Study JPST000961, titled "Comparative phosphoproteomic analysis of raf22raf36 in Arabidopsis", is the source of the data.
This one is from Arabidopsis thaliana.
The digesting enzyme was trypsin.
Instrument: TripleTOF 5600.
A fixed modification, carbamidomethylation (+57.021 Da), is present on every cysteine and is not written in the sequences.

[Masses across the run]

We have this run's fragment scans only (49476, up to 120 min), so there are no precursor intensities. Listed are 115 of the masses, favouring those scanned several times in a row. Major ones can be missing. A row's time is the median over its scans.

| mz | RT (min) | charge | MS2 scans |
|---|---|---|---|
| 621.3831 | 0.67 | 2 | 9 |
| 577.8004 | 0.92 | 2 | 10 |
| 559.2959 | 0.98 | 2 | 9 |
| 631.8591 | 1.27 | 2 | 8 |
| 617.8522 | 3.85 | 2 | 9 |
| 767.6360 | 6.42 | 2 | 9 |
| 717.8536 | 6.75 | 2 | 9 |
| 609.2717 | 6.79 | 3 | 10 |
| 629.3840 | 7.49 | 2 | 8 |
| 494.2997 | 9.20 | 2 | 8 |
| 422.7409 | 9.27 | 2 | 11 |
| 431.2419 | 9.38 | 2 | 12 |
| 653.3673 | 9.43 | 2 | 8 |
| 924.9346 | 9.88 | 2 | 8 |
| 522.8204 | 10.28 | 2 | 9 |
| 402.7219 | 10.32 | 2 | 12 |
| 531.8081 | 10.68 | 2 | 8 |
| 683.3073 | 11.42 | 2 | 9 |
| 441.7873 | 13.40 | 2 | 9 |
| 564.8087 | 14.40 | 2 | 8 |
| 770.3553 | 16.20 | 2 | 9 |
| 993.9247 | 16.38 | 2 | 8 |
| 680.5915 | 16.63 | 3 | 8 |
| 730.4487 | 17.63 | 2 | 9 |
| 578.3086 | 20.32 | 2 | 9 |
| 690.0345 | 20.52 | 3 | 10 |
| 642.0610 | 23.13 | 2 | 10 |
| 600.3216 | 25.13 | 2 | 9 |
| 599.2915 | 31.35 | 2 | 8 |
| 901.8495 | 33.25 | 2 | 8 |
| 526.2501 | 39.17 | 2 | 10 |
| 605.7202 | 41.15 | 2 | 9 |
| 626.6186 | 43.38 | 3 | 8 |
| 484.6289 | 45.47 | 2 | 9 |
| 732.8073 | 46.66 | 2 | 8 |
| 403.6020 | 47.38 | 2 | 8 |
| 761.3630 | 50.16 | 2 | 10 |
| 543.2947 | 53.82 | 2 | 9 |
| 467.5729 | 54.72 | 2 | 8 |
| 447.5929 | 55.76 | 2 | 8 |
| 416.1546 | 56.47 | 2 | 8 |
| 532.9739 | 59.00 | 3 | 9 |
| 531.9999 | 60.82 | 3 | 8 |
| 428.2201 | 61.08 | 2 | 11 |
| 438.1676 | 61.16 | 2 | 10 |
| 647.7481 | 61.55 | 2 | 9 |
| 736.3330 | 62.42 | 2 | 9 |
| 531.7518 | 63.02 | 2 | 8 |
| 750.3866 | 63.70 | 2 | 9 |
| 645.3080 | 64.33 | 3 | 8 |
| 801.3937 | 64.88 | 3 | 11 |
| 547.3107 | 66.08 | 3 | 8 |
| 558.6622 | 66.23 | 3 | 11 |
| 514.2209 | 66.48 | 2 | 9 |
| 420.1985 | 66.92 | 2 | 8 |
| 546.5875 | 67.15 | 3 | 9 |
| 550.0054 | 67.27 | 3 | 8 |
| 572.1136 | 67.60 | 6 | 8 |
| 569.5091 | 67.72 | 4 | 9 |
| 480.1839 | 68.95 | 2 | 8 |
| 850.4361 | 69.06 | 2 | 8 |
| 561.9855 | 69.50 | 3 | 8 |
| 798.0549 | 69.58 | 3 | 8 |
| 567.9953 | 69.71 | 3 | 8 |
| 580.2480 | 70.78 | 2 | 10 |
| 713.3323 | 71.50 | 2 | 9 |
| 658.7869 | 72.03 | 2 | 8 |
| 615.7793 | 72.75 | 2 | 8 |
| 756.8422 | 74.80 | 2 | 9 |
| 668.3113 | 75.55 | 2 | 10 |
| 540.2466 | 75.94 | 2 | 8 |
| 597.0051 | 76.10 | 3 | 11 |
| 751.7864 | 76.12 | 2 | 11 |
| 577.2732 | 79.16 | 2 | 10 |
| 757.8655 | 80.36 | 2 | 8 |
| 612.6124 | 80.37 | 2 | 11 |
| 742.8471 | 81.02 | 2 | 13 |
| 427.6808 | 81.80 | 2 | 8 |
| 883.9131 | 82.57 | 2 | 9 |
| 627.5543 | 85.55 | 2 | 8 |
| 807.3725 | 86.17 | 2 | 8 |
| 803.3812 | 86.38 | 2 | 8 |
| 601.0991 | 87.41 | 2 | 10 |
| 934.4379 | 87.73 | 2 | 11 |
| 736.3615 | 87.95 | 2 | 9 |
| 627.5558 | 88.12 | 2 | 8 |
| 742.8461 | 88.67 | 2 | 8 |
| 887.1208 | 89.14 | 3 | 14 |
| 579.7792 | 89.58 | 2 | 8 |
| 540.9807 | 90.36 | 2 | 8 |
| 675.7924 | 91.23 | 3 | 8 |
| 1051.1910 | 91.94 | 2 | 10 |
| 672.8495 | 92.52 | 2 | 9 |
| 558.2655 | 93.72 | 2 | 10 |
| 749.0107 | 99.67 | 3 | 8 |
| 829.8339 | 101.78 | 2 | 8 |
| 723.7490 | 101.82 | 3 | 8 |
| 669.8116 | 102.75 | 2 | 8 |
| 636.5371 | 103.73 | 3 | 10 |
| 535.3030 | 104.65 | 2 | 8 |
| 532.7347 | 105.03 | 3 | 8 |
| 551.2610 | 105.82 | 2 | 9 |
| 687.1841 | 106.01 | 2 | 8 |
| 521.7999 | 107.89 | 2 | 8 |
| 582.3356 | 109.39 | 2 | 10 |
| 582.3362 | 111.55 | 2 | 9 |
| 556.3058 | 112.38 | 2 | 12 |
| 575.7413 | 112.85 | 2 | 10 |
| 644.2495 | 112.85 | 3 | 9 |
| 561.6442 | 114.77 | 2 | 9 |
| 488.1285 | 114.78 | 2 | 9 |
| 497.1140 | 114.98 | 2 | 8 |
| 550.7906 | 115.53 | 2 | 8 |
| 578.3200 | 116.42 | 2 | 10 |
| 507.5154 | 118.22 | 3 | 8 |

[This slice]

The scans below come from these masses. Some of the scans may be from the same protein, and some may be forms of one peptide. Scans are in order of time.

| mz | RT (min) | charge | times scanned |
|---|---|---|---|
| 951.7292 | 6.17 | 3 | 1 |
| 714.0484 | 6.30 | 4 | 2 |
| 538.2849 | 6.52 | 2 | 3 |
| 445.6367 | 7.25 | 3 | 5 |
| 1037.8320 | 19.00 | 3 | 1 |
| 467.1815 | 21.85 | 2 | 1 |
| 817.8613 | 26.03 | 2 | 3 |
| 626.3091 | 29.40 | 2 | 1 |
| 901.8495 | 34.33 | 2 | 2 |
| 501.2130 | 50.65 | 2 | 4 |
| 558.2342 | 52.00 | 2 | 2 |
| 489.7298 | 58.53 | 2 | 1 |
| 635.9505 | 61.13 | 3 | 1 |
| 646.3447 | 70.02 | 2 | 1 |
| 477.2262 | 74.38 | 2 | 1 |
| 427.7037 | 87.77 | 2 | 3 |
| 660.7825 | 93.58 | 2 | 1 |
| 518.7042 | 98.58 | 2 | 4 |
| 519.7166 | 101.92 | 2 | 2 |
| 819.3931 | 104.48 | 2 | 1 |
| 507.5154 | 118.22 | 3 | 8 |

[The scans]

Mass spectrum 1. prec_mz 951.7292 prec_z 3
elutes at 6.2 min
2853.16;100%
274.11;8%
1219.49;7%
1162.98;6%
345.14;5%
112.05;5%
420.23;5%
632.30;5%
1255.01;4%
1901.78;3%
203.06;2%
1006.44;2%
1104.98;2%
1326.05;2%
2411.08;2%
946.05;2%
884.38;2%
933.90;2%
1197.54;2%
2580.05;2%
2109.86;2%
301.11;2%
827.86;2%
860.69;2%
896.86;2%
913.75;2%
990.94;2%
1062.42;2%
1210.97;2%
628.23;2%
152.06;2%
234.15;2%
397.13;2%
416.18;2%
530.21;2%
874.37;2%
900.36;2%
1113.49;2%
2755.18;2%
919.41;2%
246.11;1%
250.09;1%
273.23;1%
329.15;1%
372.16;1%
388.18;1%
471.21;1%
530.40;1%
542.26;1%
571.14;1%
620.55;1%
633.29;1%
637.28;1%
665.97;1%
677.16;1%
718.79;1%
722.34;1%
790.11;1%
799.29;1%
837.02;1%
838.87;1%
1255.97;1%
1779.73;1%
Labelled peaks:
| m/z | ion |
|---|---|
| 2853.16 | p |
| 274.11 | b3 |
| 1219.49 | y21^2+ |
| 345.14 | b4 |
| 420.23 | y3 |
| 632.30 | y5 |
| 1255.01 | y22^2+ |
| 203.06 | b2 |
| 1006.44 | y18-98^2+ |
| 1104.98 | y19^2+ |
| 1326.05 | y24^2+ |
| 2411.08 | y22-98 |
| 946.05 | p-17^3+ |
| 933.90 | b18^2+ |
| 2580.05 | y23 |
| 2109.86 | y18 |
| 827.86 | b16^2+ |
| 860.69 | y23^3+ |
| 896.86 | y15^2+ |
| 1210.97 | y21-17^2+ |
| 628.23 | b7-17 |
| 234.15 | y2 |
| 416.18 | b5 |
| 1113.49 | y20-98^2+ |
| 246.11 | a3 |
| 388.18 | a5 |
| 799.29 | y6 |
Leading candidate: SDAAANDVETSGEHNRPDTSS(+79.97)PDWSK
Estimated probability: 95%

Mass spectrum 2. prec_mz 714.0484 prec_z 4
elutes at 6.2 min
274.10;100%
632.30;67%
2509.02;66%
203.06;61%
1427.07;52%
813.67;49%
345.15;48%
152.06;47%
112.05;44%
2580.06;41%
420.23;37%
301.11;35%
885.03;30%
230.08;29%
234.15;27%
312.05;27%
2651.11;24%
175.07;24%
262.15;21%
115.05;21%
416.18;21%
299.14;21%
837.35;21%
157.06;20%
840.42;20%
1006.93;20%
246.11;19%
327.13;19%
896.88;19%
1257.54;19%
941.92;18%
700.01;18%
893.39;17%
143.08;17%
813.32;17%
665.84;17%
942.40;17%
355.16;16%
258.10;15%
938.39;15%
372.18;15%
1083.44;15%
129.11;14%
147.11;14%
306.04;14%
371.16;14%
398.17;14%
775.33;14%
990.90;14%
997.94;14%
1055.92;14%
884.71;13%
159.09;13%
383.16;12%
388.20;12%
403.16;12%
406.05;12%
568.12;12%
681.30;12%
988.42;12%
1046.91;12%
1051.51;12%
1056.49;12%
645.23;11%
Same neutral mass as scan 1, in a different charge state and at about the same time. Shared peaks include that scan's b3, b4, b5, y2, y3, y5, y15^2+ and y23.
Labelled peaks:
| m/z | ion |
|---|---|
| 274.10 | b3 |
| 632.30 | y5 |
| 2509.02 | y22 |
| 203.06 | b2 |
| 1427.07 | p^2+ |
| 345.15 | b4 |
| 2580.06 | y23 |
| 420.23 | y3 |
| 301.11 | int AND |
| 230.08 | int ND |
| 234.15 | y2 |
| 2651.11 | y24 |
| 175.07 | a2 |
| 416.18 | b5 |
| 246.11 | a3 |
| 327.13 | b4-18 |
| 896.88 | y15^2+ |
| 941.92 | y17-98^2+ |
| 813.32 | y21^3+ |
| 147.11 | y1 |
| 398.17 | b5-18 |
| 775.33 | y20^3+ |
| 990.90 | y17^2+ |
| 159.09 | imm. W |
| 1046.91 | y18-17^2+ |
Leading candidate: SDAAANDVETSGEHNRPDTSS(+79.97)PDWSK
Estimated probability: 55%
Next best: SDAAANDVETSGEHNRPDTS(+79.97)SPDWSK (15%); SDAAANDVETSGEHNRPDT(+79.97)SSPDWSK (10%)

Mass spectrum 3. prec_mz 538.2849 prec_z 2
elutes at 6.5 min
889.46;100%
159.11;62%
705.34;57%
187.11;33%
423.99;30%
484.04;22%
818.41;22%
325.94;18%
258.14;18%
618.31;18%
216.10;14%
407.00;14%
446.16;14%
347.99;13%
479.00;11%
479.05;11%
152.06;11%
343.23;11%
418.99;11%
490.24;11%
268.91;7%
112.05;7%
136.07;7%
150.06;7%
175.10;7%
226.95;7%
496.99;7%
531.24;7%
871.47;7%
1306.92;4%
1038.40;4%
Labelled peaks:
| m/z | ion |
|---|---|
| 889.46 | y8 |
| 159.11 | a2 |
| 705.34 | y6 |
| 187.11 | b2 |
| 258.14 | b3 |
| 618.31 | y5 |
| 216.10 | int SQ |
Leading candidate: SVALSQDDLK
Estimated probability: 95%

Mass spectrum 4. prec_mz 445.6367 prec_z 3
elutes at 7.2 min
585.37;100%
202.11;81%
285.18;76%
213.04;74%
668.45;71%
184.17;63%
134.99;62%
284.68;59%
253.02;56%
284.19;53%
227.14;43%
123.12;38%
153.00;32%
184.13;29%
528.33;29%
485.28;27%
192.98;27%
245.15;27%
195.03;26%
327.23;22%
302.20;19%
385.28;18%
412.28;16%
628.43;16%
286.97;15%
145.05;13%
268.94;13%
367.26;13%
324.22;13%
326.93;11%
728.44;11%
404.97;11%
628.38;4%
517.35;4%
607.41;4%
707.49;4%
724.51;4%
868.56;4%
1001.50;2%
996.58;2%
Labelled peaks: no ion series assigned
Leading candidate: no reliable match

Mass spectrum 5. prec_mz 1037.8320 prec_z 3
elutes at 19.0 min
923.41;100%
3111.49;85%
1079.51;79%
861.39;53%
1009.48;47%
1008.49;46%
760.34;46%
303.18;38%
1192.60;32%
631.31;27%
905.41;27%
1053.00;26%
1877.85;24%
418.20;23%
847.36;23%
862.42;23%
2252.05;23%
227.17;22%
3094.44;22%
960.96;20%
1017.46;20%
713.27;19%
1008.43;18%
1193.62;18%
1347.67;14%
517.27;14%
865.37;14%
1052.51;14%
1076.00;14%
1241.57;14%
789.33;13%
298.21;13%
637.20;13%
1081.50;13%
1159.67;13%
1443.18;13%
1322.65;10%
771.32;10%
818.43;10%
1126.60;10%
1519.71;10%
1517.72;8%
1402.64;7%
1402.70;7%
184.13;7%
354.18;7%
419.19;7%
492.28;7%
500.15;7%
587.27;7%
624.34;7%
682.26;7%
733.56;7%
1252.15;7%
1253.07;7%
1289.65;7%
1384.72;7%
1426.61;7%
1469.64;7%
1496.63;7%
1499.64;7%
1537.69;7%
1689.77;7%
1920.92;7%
Labelled peaks:
| m/z | ion |
|---|---|
| 1079.51 | y9 |
| 861.39 | y7 |
| 1008.49 | y8 |
| 760.34 | y6 |
| 303.18 | y2 |
| 1192.60 | y10 |
| 631.31 | y5 |
| 418.20 | y3 |
| 227.17 | b2 |
| 517.27 | y4 |
| 1052.51 | b19^2+ |
| 298.21 | b3 |
| 1519.71 | y13-18 |
| 1517.72 | b13 |
| 1402.70 | b12 |
| 1537.69 | y13 |
| 1689.77 | b15 |
Leading candidate: LIAFYDDNHISIDGDTEIAFTENVDQR
Estimated probability: 90%

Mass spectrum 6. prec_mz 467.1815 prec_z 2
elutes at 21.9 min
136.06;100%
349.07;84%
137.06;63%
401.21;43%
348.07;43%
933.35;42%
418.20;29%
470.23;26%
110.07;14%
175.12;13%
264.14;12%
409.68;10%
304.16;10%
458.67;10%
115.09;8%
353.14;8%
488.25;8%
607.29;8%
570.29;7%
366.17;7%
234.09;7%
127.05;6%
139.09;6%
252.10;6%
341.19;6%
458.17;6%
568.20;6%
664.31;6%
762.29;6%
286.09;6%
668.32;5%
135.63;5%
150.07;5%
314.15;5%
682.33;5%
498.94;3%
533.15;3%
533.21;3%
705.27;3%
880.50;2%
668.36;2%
Labelled peaks:
| m/z | ion |
|---|---|
| 401.21 | y3 |
| 933.35 | p |
| 418.20 | p-98^2+ |
| 470.23 | y4-98 |
| 110.07 | imm. H |
| 175.12 | y1 |
| 304.16 | y5-98^2+ |
| 458.67 | p-17^2+ |
| 353.14 | y5^2+ |
| 607.29 | y5-98 |
| 458.17 | p-18^2+ |
| 568.20 | y4 |
| 664.31 | y6-98 |
| 762.29 | y6 |
| 533.15 | b5 |
| 705.27 | y5 |
Leading candidate: GNGHS(+79.97)PER
Estimated probability: 99%

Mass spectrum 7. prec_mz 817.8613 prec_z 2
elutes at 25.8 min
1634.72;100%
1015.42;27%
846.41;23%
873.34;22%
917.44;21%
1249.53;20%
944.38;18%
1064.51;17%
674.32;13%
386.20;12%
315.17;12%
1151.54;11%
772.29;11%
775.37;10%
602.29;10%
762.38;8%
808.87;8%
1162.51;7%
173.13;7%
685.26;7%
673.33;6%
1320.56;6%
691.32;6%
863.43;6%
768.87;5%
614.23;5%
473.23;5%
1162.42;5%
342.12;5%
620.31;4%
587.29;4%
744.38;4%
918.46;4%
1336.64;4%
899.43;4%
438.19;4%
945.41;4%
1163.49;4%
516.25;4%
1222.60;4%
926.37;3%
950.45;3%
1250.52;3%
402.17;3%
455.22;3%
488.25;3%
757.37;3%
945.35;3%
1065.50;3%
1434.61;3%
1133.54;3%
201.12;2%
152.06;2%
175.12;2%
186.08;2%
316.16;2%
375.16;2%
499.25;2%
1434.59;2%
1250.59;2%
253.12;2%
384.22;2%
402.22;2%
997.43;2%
Labelled peaks:
| m/z | ion |
|---|---|
| 1634.72 | p |
| 1015.42 | y10 |
| 846.41 | b9-17 |
| 873.34 | y8 |
| 917.44 | y10-98 |
| 1249.53 | y12 |
| 944.38 | y9 |
| 1064.51 | y11-98 |
| 674.32 | b7-17 |
| 386.20 | b4 |
| 315.17 | b3 |
| 1151.54 | y12-98 |
| 772.29 | y7 |
| 775.37 | y8-98 |
| 602.29 | b6-18 |
| 762.38 | b8 |
| 808.87 | p-18^2+ |
| 1162.51 | y11 |
| 173.13 | a2 |
| 685.26 | y6 |
| 673.33 | b7-18 |
| 1320.56 | y13 |
| 863.43 | b9 |
| 768.87 | p-98^2+ |
| 614.23 | y5 |
| 473.23 | b5 |
| 342.12 | y2 |
| 620.31 | b6 |
| 587.29 | y6-98 |
| 744.38 | b8-18 |
| 1336.64 | y14-98 |
| 516.25 | y5-98 |
| 1222.60 | y13-98 |
| 926.37 | y9-18 |
| 950.45 | b10 |
| 455.22 | b5-18 |
| 175.12 | y1 |
| 1434.59 | y14 |
| 402.22 | y4-98 |
Leading candidate: SLNASFAATSANSAS(+79.97)R
Estimated probability: 80%
Next best: SLNASFAATSANS(+79.97)ASR (20%)

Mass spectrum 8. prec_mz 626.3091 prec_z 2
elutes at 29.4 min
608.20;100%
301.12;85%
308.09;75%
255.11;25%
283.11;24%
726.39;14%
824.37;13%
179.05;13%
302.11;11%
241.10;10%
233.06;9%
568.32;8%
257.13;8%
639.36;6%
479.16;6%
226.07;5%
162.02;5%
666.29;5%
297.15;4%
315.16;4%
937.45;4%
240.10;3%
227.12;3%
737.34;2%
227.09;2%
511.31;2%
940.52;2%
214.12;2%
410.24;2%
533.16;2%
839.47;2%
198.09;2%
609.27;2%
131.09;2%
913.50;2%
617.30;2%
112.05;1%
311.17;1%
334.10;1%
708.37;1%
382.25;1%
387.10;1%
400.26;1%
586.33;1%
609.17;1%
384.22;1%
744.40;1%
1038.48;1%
Labelled peaks:
| m/z | ion |
|---|---|
| 726.39 | y8-98 |
| 824.37 | y8 |
| 568.32 | b6-18 |
| 639.36 | y7-98 |
| 666.29 | y6 |
| 297.15 | b3-18 |
| 315.16 | b3 |
| 937.45 | y9 |
| 737.34 | y7 |
| 940.52 | y10-98 |
| 214.12 | b2 |
| 410.24 | b4-18 |
| 839.47 | y9-98 |
| 609.27 | y5 |
| 617.30 | p-18^2+ |
| 586.33 | b6 |
| 1038.48 | y10 |
Leading candidate: VNTISAGPLGS(+79.97)R
Estimated probability: 99%

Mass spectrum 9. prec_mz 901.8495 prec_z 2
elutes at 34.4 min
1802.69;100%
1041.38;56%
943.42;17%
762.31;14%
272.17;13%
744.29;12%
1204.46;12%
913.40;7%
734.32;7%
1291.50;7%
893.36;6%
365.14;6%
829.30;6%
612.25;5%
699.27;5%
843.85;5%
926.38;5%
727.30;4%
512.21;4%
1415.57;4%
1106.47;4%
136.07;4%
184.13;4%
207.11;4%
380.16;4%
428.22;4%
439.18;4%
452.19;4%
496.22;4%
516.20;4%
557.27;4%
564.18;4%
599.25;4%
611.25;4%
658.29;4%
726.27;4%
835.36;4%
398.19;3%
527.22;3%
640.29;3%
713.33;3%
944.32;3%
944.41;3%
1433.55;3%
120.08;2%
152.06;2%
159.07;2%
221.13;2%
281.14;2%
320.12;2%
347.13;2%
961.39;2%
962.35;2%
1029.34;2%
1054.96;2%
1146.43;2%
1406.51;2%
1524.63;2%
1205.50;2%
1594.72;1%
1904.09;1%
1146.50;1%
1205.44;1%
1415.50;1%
Labelled peaks:
| m/z | ion |
|---|---|
| 1802.69 | p |
| 1041.38 | y9 |
| 943.42 | y9-98 |
| 762.31 | b6 |
| 272.17 | y2 |
| 744.29 | b6-18 |
| 1204.46 | y10 |
| 1291.50 | y11 |
| 829.30 | y7 |
| 512.21 | b4 |
| 1106.47 | y10-98 |
| 207.11 | a2 |
| 380.16 | b3-18 |
| 428.22 | y4-98 |
| 516.20 | int PDSTD |
| 599.25 | b5 |
| 944.32 | y8 |
| 1433.55 | b13-98 |
| 120.08 | imm. F |
Leading candidate: FSYNSYPDSTDSS(+79.97)PR
Estimated probability: 85%
Next best: FSYNSYPDSTDS(+79.97)SPR (10%)

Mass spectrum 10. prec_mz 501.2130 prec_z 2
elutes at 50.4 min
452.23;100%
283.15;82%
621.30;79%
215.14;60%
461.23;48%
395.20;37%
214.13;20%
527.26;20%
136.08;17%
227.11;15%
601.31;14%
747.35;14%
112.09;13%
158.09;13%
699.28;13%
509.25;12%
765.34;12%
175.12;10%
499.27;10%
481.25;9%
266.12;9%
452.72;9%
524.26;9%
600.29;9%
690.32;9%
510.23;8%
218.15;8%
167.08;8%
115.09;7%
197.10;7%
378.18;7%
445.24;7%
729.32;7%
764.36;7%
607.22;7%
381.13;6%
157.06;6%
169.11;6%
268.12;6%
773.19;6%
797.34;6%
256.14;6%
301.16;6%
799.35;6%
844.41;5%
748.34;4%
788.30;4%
Labelled peaks:
| m/z | ion |
|---|---|
| 452.23 | p-98^2+ |
| 283.15 | b3-98 |
| 621.30 | y5 |
| 395.20 | y3 |
| 214.13 | b2 |
| 136.08 | imm. Y |
| 747.35 | y7-98 |
| 112.09 | imm. R-17 |
| 158.09 | y1-17 |
| 509.25 | b5-98 |
| 175.12 | y1 |
| 524.26 | y4 |
| 690.32 | y6-98 |
| 197.10 | b2-17 |
| 378.18 | y3-17 |
| 729.32 | b7-98 |
| 607.22 | b5 |
| 381.13 | b3 |
| 788.30 | y6 |
Leading candidate: RGS(+79.97)PEYGR
Estimated probability: 99%

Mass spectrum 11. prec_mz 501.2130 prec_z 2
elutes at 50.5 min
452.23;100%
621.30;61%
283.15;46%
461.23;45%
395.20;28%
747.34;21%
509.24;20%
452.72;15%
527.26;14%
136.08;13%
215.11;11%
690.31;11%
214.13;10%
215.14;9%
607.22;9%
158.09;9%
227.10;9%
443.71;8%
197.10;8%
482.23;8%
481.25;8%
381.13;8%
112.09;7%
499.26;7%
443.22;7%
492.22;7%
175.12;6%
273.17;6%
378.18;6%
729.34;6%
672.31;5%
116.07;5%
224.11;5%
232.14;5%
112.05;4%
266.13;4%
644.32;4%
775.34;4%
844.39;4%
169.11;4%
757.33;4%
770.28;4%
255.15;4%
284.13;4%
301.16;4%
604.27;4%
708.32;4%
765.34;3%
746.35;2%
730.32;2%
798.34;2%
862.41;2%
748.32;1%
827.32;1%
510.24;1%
Same precursor as scan 10 and at about the same time. Recurring here: scan 10's b2, b3, b5, y1, y3 and y5.
Labelled peaks:
| m/z | ion |
|---|---|
| 452.23 | p-98^2+ |
| 621.30 | y5 |
| 283.15 | b3-98 |
| 395.20 | y3 |
| 747.34 | y7-98 |
| 509.24 | b5-98 |
| 136.08 | imm. Y |
| 215.11 | y2-17 |
| 690.31 | y6-98 |
| 214.13 | b2 |
| 607.22 | b5 |
| 158.09 | y1-17 |
| 227.10 | int PE |
| 197.10 | b2-17 |
| 381.13 | b3 |
| 112.09 | imm. R-17 |
| 492.22 | p-18^2+ |
| 175.12 | y1 |
| 378.18 | y3-17 |
| 729.34 | b7-98 |
| 672.31 | b6-98 |
| 232.14 | y2 |
| 770.28 | b6 |
| 604.27 | y5-17 |
| 827.32 | b7 |
Leading candidate: RGS(+79.97)PEYGR
Estimated probability: 99%

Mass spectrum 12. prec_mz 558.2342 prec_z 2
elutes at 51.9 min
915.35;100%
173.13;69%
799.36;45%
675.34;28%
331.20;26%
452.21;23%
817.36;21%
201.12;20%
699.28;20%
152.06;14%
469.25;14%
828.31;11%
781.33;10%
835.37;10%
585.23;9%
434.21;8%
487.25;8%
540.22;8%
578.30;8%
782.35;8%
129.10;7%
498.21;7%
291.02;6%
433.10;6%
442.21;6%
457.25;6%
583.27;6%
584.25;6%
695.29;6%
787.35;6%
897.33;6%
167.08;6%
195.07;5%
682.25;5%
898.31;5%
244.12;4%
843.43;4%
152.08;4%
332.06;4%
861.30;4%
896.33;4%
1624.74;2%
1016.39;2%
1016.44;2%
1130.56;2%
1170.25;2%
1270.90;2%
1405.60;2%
Labelled peaks:
| m/z | ion |
|---|---|
| 915.35 | y8 |
| 173.13 | a2 |
| 331.20 | y3 |
| 201.12 | b2 |
| 699.28 | y6 |
| 828.31 | y7 |
| 585.23 | y5 |
| 487.25 | y5-98 |
| 129.10 | y1-18 |
| 682.25 | y6-17 |
Leading candidate: SLSENSS(+79.97)PSK
Estimated probability: 75%
Next best: SLSENS(+79.97)SPSK (20%)

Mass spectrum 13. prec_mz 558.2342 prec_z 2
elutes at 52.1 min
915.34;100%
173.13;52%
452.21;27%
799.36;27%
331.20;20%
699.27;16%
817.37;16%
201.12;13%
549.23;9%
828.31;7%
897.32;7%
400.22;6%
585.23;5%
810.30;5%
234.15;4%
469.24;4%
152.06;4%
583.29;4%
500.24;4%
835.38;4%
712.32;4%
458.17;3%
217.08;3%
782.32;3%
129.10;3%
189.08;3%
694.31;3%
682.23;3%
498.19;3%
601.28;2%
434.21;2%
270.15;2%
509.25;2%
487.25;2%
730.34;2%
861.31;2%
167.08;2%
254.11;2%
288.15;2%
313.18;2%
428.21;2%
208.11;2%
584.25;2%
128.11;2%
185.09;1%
Labelled peaks:
| m/z | ion |
|---|---|
| 915.34 | y8 |
| 173.13 | a2 |
| 331.20 | y3 |
| 699.27 | y6 |
| 817.37 | y8-98 |
| 201.12 | b2 |
| 549.23 | p-18^2+ |
| 828.31 | y7 |
| 897.32 | y8-18 |
| 400.22 | y4-98 |
| 585.23 | y5 |
| 810.30 | y7-18 |
| 234.15 | y2 |
| 458.17 | y8^2+ |
| 217.08 | int SE |
| 129.10 | y1-18 |
| 682.23 | y6-17 |
| 498.19 | y4 |
| 601.28 | y6-98 |
| 270.15 | b3-18 |
| 509.25 | p-98^2+ |
| 487.25 | y5-98 |
| 730.34 | y7-98 |
| 288.15 | b3 |
| 313.18 | y3-18 |
Leading candidate: SLSENSS(+79.97)PSK
Estimated probability: 98%

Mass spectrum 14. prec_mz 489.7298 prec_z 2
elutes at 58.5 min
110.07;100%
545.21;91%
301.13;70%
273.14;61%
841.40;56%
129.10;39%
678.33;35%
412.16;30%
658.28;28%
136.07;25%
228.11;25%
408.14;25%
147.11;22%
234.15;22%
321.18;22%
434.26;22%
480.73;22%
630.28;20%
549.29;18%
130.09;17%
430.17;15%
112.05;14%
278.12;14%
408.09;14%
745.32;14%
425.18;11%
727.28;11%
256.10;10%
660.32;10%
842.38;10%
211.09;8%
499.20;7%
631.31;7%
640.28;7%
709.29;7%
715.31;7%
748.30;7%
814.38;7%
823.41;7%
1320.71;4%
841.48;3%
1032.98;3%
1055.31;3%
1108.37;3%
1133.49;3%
Labelled peaks:
| m/z | ion |
|---|---|
| 110.07 | imm. H |
| 545.21 | b4 |
| 301.13 | b2 |
| 273.14 | a2 |
| 841.40 | y7 |
| 129.10 | y1-18 |
| 678.33 | y6 |
| 412.16 | b3-18 |
| 658.28 | b5 |
| 408.14 | int YED |
| 147.11 | y1 |
| 234.15 | y2 |
| 321.18 | y3 |
| 434.26 | y4 |
| 480.73 | p-18^2+ |
| 549.29 | y5 |
| 130.09 | y1-17 |
| 430.17 | b3 |
| 745.32 | b6 |
| 660.32 | y6-18 |
| 640.28 | b5-18 |
Leading candidate: HYEDLSSK
Estimated probability: 99%

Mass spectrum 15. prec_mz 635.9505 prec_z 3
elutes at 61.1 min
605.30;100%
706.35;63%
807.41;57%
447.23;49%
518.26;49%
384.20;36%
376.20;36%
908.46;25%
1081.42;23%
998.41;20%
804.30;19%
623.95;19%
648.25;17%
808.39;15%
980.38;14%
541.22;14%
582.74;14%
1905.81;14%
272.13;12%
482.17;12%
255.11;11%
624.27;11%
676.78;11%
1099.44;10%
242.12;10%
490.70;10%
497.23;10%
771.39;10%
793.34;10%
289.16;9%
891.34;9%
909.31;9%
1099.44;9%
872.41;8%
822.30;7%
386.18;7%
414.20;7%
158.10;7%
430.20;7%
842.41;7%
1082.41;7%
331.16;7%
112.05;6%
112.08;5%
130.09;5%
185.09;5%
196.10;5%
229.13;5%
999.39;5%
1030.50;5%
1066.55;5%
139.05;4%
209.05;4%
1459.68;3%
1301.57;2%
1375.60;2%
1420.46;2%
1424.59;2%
Labelled peaks:
| m/z | ion |
|---|---|
| 605.30 | y6 |
| 706.35 | y7 |
| 807.41 | y8 |
| 447.23 | y4 |
| 518.26 | y5 |
| 384.20 | b4-98 |
| 376.20 | y3 |
| 908.46 | y9 |
| 1081.42 | b11-18 |
| 998.41 | b10 |
| 648.25 | b6-18 |
| 980.38 | b10-18 |
| 541.22 | b11-18^2+ |
| 272.13 | int PSS |
| 482.17 | b4 |
| 490.70 | b10-18^2+ |
| 289.16 | y2 |
| 1099.44 | b11 |
| 822.30 | b8-18 |
| 430.20 | y4-17 |
| 1082.41 | b11-17 |
| 185.09 | int PS |
Leading candidate: TRGS(+79.97)PSSSSATTTSAASNR
Estimated probability: 85%
Next best: T(+79.97)RGSPSSSSATTTSAASNR (10%)

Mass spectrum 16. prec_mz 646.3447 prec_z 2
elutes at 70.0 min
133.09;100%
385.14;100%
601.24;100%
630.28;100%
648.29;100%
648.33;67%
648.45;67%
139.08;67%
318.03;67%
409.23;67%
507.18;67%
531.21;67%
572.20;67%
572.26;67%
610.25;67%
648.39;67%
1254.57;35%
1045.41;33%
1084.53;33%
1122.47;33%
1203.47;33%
Labelled peaks: no ion series assigned
Leading candidate: unidentified

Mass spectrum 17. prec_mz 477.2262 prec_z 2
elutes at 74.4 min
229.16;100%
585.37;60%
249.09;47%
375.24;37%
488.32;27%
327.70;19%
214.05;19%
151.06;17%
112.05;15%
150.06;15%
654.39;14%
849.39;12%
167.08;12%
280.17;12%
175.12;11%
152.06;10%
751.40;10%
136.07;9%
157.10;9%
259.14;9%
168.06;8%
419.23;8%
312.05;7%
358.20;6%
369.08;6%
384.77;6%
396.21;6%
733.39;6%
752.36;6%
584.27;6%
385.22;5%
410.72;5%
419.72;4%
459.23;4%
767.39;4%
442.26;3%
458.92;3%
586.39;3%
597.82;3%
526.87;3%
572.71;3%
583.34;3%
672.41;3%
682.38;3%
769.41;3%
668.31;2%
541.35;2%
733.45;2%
Labelled peaks:
| m/z | ion |
|---|---|
| 585.37 | y5 |
| 375.24 | y3 |
| 488.32 | y4 |
| 327.70 | y6-98^2+ |
| 654.39 | y6-98 |
| 175.12 | y1 |
| 259.14 | y2-17 |
| 358.20 | y3-17 |
| 369.08 | b3 |
| 752.36 | y6 |
Leading candidate: NSS(+79.97)PIVTR
Estimated probability: 98%

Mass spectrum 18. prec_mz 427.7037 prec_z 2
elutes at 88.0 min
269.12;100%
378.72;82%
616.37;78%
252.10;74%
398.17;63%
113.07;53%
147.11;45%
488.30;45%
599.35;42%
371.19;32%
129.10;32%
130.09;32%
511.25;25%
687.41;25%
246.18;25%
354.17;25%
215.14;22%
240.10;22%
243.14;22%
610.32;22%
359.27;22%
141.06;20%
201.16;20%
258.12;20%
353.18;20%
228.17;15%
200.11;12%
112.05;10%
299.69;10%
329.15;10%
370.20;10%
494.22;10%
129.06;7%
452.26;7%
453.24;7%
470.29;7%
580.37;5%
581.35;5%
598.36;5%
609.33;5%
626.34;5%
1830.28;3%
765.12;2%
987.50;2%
Labelled peaks:
| m/z | ion |
|---|---|
| 269.12 | b3-98 |
| 378.72 | p-98^2+ |
| 616.37 | y5 |
| 398.17 | b4-98 |
| 147.11 | y1 |
| 488.30 | y4 |
| 599.35 | y5-17 |
| 371.19 | int QEL |
| 129.10 | y1-18 |
| 130.09 | y1-17 |
| 511.25 | b5-98 |
| 687.41 | y6 |
| 246.18 | y2 |
| 610.32 | b6-98 |
| 359.27 | y3 |
| 353.18 | int QEL-18 |
| 228.17 | y2-18 |
| 329.15 | int AQE |
| 470.29 | y4-18 |
| 598.36 | y5-18 |
Leading candidate: S(+79.97)AQELVK
Estimated probability: 99%

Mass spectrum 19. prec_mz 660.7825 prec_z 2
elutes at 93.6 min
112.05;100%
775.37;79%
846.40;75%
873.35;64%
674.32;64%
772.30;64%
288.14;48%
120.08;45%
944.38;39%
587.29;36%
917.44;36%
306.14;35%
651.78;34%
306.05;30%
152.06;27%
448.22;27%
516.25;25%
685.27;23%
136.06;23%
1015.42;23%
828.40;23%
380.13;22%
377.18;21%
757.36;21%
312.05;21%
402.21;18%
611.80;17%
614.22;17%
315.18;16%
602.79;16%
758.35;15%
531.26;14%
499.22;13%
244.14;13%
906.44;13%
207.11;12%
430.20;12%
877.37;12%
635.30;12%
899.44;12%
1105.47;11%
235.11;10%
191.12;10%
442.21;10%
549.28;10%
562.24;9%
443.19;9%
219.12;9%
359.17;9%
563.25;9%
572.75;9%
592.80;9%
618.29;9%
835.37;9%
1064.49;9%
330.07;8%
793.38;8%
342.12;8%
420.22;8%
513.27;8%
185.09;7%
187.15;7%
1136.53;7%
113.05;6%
Labelled peaks:
| m/z | ion |
|---|---|
| 775.37 | y8-98 |
| 846.40 | y9-98 |
| 873.35 | y8 |
| 674.32 | y7-98 |
| 772.30 | y7 |
| 288.14 | b3-18 |
| 120.08 | imm. F |
| 944.38 | y9 |
| 587.29 | y6-98 |
| 917.44 | y10-98 |
| 306.14 | b3 |
| 651.78 | p-18^2+ |
| 448.22 | b5 |
| 516.25 | y5-98 |
| 685.27 | y6 |
| 1015.42 | y10 |
| 377.18 | b4 |
| 402.21 | y4-98 |
| 611.80 | p-98^2+ |
| 614.22 | y5 |
| 315.18 | y3-98 |
| 531.26 | b6-18 |
| 244.14 | y2-98 |
| 430.20 | b5-18 |
| 549.28 | b6 |
| 359.17 | b4-18 |
| 572.75 | y11-18^2+ |
| 618.29 | b7-18 |
| 342.12 | y2 |
Leading candidate: ASFAATSANSAS(+79.97)R
Estimated probability: 98%

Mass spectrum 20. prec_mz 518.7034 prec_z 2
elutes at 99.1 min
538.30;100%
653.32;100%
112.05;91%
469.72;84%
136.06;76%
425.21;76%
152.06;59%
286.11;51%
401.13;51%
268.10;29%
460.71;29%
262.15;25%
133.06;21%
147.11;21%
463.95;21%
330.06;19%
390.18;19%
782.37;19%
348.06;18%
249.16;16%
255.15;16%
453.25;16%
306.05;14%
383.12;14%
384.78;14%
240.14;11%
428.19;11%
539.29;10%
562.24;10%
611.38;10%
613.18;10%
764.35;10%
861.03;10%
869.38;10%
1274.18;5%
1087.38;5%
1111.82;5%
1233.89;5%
Labelled peaks:
| m/z | ion |
|---|---|
| 538.30 | y4 |
| 653.32 | y5 |
| 469.72 | p-98^2+ |
| 425.21 | y3 |
| 286.11 | b3-98 |
| 401.13 | b4-98 |
| 262.15 | y2 |
| 782.37 | y6 |
| 764.35 | y6-18 |
Leading candidate: SS(+79.97)EDIYSR
Estimated probability: 55%
Next best: S(+79.97)SEDIYSR (45%)

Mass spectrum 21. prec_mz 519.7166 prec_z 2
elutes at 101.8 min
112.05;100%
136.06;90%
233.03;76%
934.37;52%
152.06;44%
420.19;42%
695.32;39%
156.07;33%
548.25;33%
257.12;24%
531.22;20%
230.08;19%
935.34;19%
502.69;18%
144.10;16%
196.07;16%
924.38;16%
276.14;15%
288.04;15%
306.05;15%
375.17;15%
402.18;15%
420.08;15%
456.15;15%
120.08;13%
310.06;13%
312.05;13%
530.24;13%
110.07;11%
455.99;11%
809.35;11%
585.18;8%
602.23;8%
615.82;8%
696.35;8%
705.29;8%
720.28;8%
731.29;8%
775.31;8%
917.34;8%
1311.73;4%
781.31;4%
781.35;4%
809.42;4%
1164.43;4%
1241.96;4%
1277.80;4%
Labelled peaks:
| m/z | ion |
|---|---|
| 420.19 | y3 |
| 695.32 | y5 |
| 156.07 | y1 |
| 548.25 | y4 |
| 257.12 | y2 |
| 531.22 | y4-17 |
| 230.08 | b2 |
| 924.38 | y7 |
| 402.18 | y3-18 |
| 530.24 | y4-18 |
| 110.07 | imm. H |
| 809.35 | y6 |
| 602.23 | b5-17 |
Leading candidate: NDNFQYTH
Estimated probability: 99%

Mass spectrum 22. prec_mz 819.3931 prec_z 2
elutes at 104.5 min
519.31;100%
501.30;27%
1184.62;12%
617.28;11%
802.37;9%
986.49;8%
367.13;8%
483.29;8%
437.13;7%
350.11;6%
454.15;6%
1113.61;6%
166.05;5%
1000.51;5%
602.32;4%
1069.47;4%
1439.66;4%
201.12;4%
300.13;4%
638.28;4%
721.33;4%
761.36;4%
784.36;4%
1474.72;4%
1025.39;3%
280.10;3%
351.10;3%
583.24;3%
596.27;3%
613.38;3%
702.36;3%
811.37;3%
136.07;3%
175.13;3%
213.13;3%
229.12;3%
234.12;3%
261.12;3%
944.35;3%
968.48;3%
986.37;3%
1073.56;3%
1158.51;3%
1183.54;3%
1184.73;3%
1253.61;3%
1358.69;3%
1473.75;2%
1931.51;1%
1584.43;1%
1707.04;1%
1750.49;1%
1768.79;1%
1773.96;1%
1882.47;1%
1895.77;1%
Labelled peaks:
| m/z | ion |
|---|---|
| 1184.62 | b13 |
| 367.13 | y3 |
| 437.13 | y4-17 |
| 454.15 | y4 |
| 1113.61 | b12 |
| 166.05 | y1 |
| 1000.51 | b11 |
| 1439.66 | y15 |
| 638.28 | y6 |
| 1474.72 | y16-64 |
| 280.10 | y2 |
| 613.38 | b6 |
| 1358.69 | b15 |
Leading candidate: VVPGFLGGSADLASSNM(+15.99)
Estimated probability: 99%

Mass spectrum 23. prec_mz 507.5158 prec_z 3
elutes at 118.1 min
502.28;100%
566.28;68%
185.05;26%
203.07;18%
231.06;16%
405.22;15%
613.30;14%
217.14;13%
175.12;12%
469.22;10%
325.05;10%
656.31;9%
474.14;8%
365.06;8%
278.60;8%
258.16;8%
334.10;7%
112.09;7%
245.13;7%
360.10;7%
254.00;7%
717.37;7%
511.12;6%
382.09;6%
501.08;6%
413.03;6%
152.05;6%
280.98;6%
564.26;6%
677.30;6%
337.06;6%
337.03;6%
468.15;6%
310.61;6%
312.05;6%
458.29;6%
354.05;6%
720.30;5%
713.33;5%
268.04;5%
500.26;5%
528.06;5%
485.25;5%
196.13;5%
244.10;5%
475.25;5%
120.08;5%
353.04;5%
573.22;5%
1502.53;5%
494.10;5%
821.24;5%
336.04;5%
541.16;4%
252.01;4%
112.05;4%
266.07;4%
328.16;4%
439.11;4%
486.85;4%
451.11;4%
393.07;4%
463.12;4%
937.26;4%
Labelled peaks: no ion series assigned
Leading candidate: unassigned

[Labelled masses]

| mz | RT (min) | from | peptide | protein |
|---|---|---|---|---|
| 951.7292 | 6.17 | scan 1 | SDAAANDVETSGEHNRPDTSS(+79.97)PDWSK | RBM25 |
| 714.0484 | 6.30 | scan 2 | SDAAANDVETSGEHNRPDTSS(+79.97)PDWSK (uncertain) | RBM25, if the peptide is right |
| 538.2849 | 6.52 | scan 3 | SVALSQDDLK | RPI3 |
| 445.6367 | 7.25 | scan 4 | unknown | - |
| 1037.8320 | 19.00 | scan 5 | LIAFYDDNHISIDGDTEIAFTENVDQR | TKL-1 |
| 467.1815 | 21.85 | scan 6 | GNGHS(+79.97)PER | RS40 |
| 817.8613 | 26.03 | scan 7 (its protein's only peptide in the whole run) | SLNASFAATSANSAS(+79.97)R (site uncertain) | SLY1 (rests on one peptide) |
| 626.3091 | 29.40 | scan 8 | VNTISAGPLGS(+79.97)R | MOD1 |
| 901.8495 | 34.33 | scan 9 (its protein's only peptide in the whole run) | FSYNSYPDSTDSS(+79.97)PR (site uncertain) | hypothetical protein (A0A7G2FJQ5) (rests on one peptide) |
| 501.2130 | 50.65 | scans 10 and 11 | RGS(+79.97)PEYGR | RS40 |
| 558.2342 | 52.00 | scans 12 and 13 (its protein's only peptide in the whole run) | SLSENSS(+79.97)PSK | hypothetical protein (A0A7G2F1J9) (rests on one peptide) |
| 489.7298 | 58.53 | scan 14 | HYEDLSSK | NDK1 |
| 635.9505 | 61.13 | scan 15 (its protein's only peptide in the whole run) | TRGS(+79.97)PSSSSATTTSAASNR (site uncertain) | At1g32360 (rests on one peptide) |
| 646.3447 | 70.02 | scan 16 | unknown | - |
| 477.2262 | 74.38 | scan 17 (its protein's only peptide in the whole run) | NSS(+79.97)PIVTR | Uncharacterized protein (A0A5S9XA81) (rests on one peptide) |
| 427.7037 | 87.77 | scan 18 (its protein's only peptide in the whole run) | S(+79.97)AQELVK | PPC3 (rests on one peptide) |
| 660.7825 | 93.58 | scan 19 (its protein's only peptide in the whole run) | ASFAATSANSAS(+79.97)R | SLY1 (rests on one peptide) |
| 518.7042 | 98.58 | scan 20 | SS(+79.97)EDIYSR (site uncertain) | AGD7 |
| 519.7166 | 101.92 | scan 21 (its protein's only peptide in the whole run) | NDNFQYTH | ORP3C (rests on one peptide) |
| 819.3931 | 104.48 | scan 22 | VVPGFLGGSADLASSNM(+15.99) | TKL-1 |
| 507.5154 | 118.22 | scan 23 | unknown | - |

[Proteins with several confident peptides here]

- Scans 5 and 22: 2 peptides of Transketolase-1, chloroplastic (TKL-1, Q8RWV0). These scans cover residues 256-282 and 447-463 of its 741 residues.
- Scans 6, 10 and 11: 2 peptides of Serine/arginine-rich splicing factor RS40 (RS40, P92965). These scans cover residues 174-181 and 239-246 of its 350 residues.
- Scans 7 and 19: 2 peptides of SEC1 family transport protein SLY1 (SLY1, Q9SL48). These scans cover residues 466-481 of its 627 residues.